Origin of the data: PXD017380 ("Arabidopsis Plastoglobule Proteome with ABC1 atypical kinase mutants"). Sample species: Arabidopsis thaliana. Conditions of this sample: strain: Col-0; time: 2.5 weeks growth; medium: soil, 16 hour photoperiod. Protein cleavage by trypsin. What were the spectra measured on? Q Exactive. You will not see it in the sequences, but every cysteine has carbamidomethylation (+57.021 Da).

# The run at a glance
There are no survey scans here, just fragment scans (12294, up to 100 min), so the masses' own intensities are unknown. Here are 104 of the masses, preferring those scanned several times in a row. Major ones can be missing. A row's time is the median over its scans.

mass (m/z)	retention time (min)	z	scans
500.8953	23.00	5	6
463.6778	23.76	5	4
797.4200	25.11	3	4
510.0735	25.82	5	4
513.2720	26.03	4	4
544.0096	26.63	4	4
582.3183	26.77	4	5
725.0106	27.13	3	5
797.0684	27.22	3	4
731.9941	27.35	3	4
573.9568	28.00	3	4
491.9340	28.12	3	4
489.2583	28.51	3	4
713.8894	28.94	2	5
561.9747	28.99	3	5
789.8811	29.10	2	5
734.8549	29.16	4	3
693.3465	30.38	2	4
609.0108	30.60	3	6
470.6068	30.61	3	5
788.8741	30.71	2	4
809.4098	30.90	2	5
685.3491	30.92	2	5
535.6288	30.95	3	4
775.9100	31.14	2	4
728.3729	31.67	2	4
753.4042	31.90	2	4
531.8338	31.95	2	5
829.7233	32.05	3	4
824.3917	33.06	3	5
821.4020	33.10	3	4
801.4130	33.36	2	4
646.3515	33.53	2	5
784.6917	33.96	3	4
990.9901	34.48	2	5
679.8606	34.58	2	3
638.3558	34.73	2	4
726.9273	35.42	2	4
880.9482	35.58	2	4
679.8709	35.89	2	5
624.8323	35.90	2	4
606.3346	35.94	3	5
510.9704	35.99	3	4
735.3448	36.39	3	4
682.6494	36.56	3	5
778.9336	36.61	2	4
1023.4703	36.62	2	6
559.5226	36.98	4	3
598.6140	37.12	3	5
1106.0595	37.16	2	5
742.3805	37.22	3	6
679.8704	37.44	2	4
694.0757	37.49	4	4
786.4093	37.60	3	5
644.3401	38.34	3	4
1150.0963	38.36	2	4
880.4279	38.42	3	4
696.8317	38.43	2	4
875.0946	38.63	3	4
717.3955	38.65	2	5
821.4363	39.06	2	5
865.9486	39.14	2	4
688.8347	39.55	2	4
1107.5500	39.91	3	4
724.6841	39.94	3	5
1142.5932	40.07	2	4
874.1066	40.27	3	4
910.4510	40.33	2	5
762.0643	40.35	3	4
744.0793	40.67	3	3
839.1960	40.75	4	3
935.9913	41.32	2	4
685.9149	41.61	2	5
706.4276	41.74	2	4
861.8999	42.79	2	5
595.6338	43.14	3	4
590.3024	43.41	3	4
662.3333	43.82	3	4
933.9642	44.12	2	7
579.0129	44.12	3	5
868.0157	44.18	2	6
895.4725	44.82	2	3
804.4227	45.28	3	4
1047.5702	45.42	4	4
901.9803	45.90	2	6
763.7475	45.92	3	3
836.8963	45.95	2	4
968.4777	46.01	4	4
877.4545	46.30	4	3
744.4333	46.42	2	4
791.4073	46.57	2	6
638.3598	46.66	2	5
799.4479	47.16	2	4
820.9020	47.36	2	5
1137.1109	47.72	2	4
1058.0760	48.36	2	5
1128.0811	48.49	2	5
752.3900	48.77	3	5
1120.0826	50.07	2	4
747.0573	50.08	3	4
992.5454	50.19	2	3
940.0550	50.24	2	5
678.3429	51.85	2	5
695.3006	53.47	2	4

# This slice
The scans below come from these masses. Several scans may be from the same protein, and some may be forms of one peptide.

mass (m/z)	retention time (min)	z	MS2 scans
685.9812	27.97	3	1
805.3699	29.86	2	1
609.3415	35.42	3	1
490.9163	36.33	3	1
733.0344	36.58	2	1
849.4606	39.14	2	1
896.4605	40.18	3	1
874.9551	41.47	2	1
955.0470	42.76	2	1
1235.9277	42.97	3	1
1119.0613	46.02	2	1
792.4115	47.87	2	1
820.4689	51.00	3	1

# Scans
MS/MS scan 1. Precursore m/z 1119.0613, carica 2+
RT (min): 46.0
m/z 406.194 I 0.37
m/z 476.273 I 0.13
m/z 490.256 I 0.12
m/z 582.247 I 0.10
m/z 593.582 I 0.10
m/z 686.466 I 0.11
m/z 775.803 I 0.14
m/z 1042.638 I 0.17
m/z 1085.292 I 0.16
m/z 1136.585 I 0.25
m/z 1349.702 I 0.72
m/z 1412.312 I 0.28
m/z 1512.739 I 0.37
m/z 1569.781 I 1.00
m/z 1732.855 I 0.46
Peak labels: 476.273 = y4+; 1136.585 = y10+; 1349.702 = y13+ +GGV; 1512.739 = y14+ +Y; 1569.781 = y15+ +G; 1732.855 = y16+ +Y; 406.194 = b3+ +IYE
Proposed sequence: IYEVYGYGGVSM(ox)VVEVLTDK, 0.90

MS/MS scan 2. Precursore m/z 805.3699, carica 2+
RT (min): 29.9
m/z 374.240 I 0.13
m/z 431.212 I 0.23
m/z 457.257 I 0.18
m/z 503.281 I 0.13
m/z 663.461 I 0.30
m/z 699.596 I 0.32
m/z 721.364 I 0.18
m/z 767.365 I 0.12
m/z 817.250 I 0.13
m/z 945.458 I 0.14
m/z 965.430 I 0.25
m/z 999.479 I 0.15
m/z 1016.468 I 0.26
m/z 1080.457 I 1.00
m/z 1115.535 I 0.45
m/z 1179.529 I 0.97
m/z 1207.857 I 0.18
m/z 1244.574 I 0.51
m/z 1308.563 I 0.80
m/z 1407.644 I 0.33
Peak labels: 374.240 = y3+ +LNK; 503.281 = y4+ +E; 721.364 = y6+ +AM(ox); 965.430 = y8+ +DE; 1080.457 = y9+ +D; 1179.529 = y10+ +V; 1308.563 = y11+ +E; 1407.644 = y12+ +V; 431.212 = b4+; 1244.574 = y11-CH4SO+
Proposed sequence: TTVEVDDEAM(ox)ELNK, 0.99

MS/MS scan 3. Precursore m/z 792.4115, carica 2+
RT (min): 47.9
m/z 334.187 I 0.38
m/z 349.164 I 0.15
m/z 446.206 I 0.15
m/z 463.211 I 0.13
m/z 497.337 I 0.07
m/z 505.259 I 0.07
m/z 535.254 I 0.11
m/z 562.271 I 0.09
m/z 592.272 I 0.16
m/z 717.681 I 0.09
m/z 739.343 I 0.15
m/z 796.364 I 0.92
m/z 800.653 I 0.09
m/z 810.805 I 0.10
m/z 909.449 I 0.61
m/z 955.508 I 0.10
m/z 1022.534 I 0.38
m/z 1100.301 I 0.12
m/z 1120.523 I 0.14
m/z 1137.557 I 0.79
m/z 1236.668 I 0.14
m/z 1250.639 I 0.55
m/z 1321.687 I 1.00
Peak labels: 535.254 = y4+; 592.272 = y5+ +G; 739.343 = y6+ +F; 796.364 = y7+ +G; 909.449 = y8+ +L; 1022.534 = y9+ +L; 1137.557 = y10+ +D; 1250.639 = y11+ +L; 1321.687 = y12+ +A; 1120.523 = y10-NH3+
Proposed sequence: VYALDLLGFGWSDK, 0.99

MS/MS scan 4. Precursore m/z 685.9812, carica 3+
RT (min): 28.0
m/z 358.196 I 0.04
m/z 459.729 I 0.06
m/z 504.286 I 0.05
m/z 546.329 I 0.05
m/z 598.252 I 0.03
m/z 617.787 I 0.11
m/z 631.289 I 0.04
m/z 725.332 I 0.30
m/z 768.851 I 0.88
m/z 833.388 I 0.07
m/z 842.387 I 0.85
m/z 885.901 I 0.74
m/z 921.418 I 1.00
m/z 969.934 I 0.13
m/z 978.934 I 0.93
Peak labels: 504.286 = y4+; 459.729 = y7++ +REE; 617.787 = y10++ +SND; 725.332 = y12++ +SQ; 768.851 = y13++ +S; 842.387 = y14++ +F; 885.901 = y15++ +S; 921.418 = y16++ +A; 978.934 = y17++ +D; 833.388 = y14-H2O++; 969.934 = y17-H2O++
Proposed sequence: VDASFSSQSNDREESELR, 0.99

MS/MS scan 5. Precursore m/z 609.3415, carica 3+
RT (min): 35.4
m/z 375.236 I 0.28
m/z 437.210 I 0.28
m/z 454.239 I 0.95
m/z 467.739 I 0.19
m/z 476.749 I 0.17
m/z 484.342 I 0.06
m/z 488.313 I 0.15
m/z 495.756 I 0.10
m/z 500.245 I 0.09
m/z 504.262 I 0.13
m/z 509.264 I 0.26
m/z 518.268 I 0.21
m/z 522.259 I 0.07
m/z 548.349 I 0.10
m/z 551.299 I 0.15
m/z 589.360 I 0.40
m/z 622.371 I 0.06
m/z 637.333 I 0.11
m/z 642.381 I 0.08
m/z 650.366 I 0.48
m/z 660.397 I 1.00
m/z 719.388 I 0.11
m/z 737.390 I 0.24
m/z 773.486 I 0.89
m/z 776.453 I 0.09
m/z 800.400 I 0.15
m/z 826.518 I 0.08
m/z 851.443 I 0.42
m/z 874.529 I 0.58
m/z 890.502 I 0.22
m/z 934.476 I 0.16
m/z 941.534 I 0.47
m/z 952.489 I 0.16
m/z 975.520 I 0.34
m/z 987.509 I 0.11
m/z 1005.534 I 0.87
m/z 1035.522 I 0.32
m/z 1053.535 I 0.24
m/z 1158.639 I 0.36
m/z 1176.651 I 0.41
Peak labels: 488.313 = y4+; 589.360 = y5+ +T; 660.397 = y6+ +A; 773.486 = y7+ +L; 874.529 = y8+ +T; 1176.651 = y11+ +SNT; 454.239 = b5+; 551.299 = b6+ +P; 650.366 = b7+ +V; 737.390 = b8+ +S; 851.443 = b9+ +N; 952.489 = b10+ +T; 476.749 = b10++; 1053.535 = b11+ +T; 642.381 = y6-H2O+; 1158.639 = y11-H2O+; 437.210 = b5-NH3+; 719.388 = b8-H2O+; 934.476 = b10-H2O+; 467.739 = b10-H2O++; 1035.522 = b11-H2O+; 518.268 = b11-H2O++; 622.371 = a7+
Proposed sequence: KGGPNPVSNTTLATILDK, 0.99

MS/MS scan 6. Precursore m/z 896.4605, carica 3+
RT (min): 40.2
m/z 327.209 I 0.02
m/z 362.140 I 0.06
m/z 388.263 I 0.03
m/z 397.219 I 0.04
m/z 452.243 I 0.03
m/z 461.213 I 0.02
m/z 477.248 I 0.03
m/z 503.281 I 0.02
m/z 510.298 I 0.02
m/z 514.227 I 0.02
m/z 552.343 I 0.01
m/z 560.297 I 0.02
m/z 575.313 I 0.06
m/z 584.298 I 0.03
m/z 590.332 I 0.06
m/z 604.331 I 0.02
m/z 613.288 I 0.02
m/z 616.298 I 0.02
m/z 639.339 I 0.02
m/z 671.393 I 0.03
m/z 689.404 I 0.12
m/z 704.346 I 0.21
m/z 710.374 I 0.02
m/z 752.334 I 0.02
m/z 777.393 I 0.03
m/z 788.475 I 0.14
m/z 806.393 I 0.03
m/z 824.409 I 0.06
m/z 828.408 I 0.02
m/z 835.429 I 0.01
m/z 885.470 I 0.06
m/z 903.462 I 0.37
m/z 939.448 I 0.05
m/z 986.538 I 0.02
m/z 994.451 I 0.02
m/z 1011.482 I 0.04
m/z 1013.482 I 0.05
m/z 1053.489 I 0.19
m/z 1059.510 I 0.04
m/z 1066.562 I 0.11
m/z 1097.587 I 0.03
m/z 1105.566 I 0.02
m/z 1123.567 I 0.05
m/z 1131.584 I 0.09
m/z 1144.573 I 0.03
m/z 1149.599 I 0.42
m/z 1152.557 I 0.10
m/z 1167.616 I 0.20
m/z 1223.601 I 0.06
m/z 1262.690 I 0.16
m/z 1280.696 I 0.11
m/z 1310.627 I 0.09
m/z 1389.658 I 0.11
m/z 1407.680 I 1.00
Peak labels: 510.298 = y4+; 639.339 = y5+ +E; 710.374 = y6+ +A; 824.409 = y7+ +N; 939.448 = y8+ +D; 1053.489 = y9+ +N; 1152.557 = y10+ +V; 1223.601 = y11+ +A; 1310.627 = y12+ +S; 1407.680 = y13+ +P; 704.346 = y13++; 477.248 = b4+; 590.332 = b5+ +I; 689.404 = b6+ +V; 788.475 = b7+ +V; 1066.562 = b9+ +DY; 1167.616 = b10+ +T; 1280.696 = b11+ +I; 1389.658 = y13-H2O+; 671.393 = b6-H2O+; 1149.599 = b10-H2O+; 1262.690 = b11-H2O+; 552.343 = int. PELIV
Proposed sequence: HPELIVVDYTIPSAVNDNAELYSK, 0.99

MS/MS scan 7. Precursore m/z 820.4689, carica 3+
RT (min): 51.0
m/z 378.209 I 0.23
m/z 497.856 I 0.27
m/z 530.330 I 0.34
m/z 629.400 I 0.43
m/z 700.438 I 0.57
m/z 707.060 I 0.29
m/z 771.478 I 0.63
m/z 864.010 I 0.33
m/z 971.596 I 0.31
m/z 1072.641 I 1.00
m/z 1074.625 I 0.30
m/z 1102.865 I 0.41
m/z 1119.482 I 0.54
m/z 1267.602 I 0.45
Peak labels: 530.330 = y4+; 629.400 = y5+ +V; 700.438 = y6+ +A; 771.478 = y7+ +A; 971.596 = y9+ +SL; 1072.641 = y10+ +T
Proposed sequence: LDSTVISQPAIYVTSLAAVELLR, 0.90

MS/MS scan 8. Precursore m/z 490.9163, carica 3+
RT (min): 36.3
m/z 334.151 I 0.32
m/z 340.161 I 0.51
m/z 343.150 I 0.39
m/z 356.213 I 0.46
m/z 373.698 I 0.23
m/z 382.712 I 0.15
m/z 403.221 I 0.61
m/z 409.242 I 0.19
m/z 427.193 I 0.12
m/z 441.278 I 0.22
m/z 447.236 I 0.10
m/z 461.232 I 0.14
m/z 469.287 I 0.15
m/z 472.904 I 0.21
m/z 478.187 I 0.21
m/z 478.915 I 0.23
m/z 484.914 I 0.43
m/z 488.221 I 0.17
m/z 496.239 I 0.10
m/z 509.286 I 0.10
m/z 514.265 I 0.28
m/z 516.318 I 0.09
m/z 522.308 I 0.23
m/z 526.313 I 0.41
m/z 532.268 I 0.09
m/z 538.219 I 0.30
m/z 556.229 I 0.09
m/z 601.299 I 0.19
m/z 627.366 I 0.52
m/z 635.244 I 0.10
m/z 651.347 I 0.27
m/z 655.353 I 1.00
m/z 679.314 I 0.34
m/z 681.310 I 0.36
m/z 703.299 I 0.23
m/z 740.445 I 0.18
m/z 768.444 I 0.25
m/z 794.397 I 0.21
Peak labels: 427.193 = y3+ +LD(al)R; 556.229 = y4+ +E; 703.299 = y5+ +F; 469.287 = b4+; 526.313 = b5+ +G; 655.353 = b6+ +E; 768.444 = b7+ +I; 538.219 = y4-H2O+; 343.150 = y5-H2O++; 509.286 = b5-NH3+; 514.265 = b9-NH3++; 740.445 = a7+; 484.914 = precursor-H2O+++
Proposed sequence: RAQLGEIFELDR plus an aluminium ion in place of three protons (+23.958 Da), site not determined, 0.90

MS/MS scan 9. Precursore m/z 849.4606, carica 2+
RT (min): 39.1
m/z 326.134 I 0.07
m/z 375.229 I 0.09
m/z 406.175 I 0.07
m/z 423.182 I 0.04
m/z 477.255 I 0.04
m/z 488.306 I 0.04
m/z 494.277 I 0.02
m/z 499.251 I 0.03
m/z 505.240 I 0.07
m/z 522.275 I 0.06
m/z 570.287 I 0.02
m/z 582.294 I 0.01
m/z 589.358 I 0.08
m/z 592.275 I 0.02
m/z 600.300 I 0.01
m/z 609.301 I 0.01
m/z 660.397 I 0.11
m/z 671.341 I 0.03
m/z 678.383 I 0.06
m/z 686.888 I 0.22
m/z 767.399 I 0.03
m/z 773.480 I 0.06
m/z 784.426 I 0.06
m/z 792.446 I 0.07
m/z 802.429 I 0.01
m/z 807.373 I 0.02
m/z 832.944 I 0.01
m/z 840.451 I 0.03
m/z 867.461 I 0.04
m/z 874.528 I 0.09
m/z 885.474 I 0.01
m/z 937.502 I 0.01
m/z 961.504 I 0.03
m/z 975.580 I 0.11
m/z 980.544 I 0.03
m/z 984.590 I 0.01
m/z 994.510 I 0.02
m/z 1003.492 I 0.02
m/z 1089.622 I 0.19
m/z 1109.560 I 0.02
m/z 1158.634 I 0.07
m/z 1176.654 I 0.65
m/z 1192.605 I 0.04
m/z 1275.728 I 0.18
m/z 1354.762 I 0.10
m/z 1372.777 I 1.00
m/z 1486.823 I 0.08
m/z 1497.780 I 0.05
Relative to scan 5, this peptide measures about 128.10 Da lighter. Shared peaks include that scan's y4+, y5+, y6+, y7+, y8+ and y11+. Shifted by that mass: that scan's b7+ to 522.275 (b6+ here), b8+ to 609.301 (b7+ here).
Peak labels: 375.229 = y3+ +LDK; 488.306 = y4+ +I; 589.358 = y5+ +T; 660.397 = y6+ +A; 773.480 = y7+ +L; 874.528 = y8+ +T; 975.580 = y9+ +T; 1089.622 = y10+ +N; 1176.654 = y11+ +S; 1275.728 = y12+ +V; 1372.777 = y13+ +P; 686.888 = y13++; 1486.823 = y14+ +N; 792.446 = y15++ +P; 522.275 = b6+; 609.301 = b7+ +S; 1109.560 = b12+; 1158.634 = y11-H2O+; 1354.762 = y13-H2O+; 678.383 = y13-NH3++; 406.175 = b5-NH3+; 505.240 = b6-NH3+; 592.275 = b7-NH3+; 807.373 = b9-NH3+; 1192.605 = b13-H2O+; 494.277 = a6+; 840.451 = precursor-H2O++; 499.251 = int. PVSNT; 600.300 = int. PVSNTT
Proposed sequence: GGPNPVSNTTLATILDK, 0.99

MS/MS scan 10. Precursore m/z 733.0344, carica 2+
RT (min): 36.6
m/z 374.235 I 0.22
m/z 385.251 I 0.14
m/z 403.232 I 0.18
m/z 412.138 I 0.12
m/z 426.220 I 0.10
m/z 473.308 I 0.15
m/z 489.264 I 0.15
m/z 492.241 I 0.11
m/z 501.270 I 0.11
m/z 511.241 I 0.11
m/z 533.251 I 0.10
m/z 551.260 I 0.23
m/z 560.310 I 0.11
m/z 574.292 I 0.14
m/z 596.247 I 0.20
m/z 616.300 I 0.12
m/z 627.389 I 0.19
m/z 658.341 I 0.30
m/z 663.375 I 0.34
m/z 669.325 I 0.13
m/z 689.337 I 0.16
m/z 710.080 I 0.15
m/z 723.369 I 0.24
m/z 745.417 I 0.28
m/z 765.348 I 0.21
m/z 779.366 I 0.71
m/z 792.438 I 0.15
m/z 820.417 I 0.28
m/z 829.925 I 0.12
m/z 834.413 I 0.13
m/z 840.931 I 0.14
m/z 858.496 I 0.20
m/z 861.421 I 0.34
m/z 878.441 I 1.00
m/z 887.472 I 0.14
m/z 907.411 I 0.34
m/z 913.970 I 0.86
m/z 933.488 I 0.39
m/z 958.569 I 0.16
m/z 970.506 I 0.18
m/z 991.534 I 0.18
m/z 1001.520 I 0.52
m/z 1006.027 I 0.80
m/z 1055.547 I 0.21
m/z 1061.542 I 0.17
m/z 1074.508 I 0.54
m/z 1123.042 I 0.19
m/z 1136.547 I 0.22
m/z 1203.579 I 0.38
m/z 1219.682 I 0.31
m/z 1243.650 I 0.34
Peak labels: none
Proposed sequence: not identified

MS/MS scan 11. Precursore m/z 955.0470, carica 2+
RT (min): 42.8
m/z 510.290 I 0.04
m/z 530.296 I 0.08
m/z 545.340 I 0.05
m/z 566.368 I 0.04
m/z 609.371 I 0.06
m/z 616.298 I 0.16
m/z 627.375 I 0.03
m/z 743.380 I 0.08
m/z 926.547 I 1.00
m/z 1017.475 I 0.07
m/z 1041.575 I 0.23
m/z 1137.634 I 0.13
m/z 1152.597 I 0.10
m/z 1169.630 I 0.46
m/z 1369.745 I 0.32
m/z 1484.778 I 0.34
Peak labels: 545.340 = y5+; 926.547 = y9+; 1041.575 = y10+ +D; 1169.630 = y11+ +Q; 1369.745 = y13+ +SI; 1484.778 = y14+ +D; 627.375 = b6+; 1137.634 = b11+; 1152.597 = y11-NH3+; 609.371 = b6-H2O+
Proposed sequence: VLVLDSIQDPGNLGTLVR, 0.90

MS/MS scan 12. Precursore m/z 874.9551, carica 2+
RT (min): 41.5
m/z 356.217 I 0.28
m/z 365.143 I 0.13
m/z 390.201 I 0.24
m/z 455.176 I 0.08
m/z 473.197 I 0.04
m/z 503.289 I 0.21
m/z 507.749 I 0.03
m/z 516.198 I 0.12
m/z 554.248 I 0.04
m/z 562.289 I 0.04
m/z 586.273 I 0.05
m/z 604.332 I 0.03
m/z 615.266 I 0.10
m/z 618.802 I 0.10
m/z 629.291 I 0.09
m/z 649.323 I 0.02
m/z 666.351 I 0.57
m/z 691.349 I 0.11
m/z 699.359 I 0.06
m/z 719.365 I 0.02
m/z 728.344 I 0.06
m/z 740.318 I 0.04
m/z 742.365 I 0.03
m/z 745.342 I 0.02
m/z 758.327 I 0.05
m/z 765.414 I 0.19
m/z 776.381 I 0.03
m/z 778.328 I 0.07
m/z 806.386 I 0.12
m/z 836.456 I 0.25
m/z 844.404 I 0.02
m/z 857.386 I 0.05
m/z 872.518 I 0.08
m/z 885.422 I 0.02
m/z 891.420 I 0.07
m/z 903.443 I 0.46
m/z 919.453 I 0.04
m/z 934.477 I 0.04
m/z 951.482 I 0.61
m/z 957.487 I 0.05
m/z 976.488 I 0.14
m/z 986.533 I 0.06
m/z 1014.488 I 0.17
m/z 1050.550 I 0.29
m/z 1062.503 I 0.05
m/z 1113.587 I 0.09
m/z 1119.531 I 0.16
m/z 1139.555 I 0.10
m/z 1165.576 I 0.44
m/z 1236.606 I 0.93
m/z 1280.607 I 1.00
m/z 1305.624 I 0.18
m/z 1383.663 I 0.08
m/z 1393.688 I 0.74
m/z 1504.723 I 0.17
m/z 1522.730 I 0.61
Peak labels: 390.201 = y3+ +DQK; 503.289 = y4+ +I; 666.351 = y5+ +Y; 765.414 = y6+ +V; 836.456 = y7+ +A; 951.482 = y8+ +D; 1050.550 = y9+ +V; 1165.576 = y10+ +D; 1280.607 = y11+ +D; 1393.688 = y12+ +L; 1522.730 = y13+ +E; 356.217 = b3+ +LLE; 699.359 = b6+ +LDD; 649.323 = y5-NH3+; 1504.723 = y13-H2O+
Proposed sequence: LLELDDVDAVYIDQK, 0.99
Apparently also in the isolation window: SNYFPYGIDFGGPTGR (2+), giving 806.386 = y8+; 976.488 = y10+; 1139.555 = y11+; 1236.606 = y12+

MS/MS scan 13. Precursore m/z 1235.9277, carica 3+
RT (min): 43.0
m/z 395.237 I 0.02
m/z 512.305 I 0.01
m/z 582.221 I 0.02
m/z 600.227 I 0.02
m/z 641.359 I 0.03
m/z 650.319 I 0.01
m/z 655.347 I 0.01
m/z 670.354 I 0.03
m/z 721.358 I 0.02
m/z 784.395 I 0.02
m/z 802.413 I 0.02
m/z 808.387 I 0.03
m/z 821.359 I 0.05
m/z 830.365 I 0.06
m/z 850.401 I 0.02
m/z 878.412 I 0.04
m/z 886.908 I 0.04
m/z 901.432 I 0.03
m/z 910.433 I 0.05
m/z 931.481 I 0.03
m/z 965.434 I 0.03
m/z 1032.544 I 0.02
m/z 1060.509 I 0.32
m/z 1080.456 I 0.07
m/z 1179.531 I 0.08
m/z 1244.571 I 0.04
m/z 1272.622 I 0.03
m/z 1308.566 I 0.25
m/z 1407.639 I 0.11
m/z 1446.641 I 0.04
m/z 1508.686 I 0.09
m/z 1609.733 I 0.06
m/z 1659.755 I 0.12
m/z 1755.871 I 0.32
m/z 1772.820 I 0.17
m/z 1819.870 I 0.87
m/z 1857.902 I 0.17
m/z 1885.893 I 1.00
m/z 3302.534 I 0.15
Peak labels: 650.319 = y5+; 721.358 = y6+ +A; 850.401 = y7+ +E; 965.434 = y8+ +D; 1080.456 = y9+ +D; 1179.531 = y10+ +V; 1308.566 = y11+ +E; 1407.639 = y12+ +V; 1508.686 = y13+ +T; 1609.733 = y14+ +T; 1819.870 = y16+ +PL; 910.433 = y16++; 670.354 = b6+; 784.395 = b7+ +N; 1060.509 = b9+ +FE; 830.365 = b15++; 1772.820 = b16+ +L; 886.908 = b16++; 1885.893 = b17+ +L; 1244.571 = y11-CH4SO+; 1755.871 = y16-CH4SO+; 901.432 = y16-H2O++; 3302.534 = y30-H2O+; 821.359 = b15-H2O++; 1857.902 = a17+; 600.227 = int. PDNGSE
Proposed sequence: LRDEGVNFEPDNGSELLPLTTVEVDDEAM(ox)ELNK via the M+1 peak, 0.99

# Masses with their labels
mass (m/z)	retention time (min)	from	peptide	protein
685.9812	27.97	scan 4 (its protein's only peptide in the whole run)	VDASFSSQSNDREESELR	PES (rests on one peptide)
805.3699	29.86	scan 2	TTVEVDDEAM(ox)ELNK	At2g25830
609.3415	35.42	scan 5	KGGPNPVSNTTLATILDK	At2g25830
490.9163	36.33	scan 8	RAQLGEIFELDR plus an aluminium ion in place of three protons (+23.958 Da), site not determined	psbB
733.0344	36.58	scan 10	unknown	-
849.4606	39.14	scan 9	GGPNPVSNTTLATILDK	At2g25830
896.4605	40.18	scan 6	HPELIVVDYTIPSAVNDNAELYSK	DAPB1
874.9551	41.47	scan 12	LLELDDVDAVYIDQK	At2g25830
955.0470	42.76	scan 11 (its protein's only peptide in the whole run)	VLVLDSIQDPGNLGTLVR	F20D10.140 (rests on one peptide)
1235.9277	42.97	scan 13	LRDEGVNFEPDNGSELLPLTTVEVDDEAM(ox)ELNK via the M+1 peak	At2g25830
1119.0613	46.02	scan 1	IYEVYGYGGVSM(ox)VVEVLTDK	At2g25830
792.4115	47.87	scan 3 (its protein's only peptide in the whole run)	VYALDLLGFGWSDK	C7A10.830 (rests on one peptide)
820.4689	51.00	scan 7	LDSTVISQPAIYVTSLAAVELLR	hypothetical protein (A0A5S9X2M9)

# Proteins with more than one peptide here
- Scans 1, 2, 5, 9, 12 and 13: 6 peptides of Probable transcriptional regulatory protein At2g25830 (At2g25830, O82314). These scans cover residues 119-136, 166-185, 279-311 and 317-331 of its 331 residues.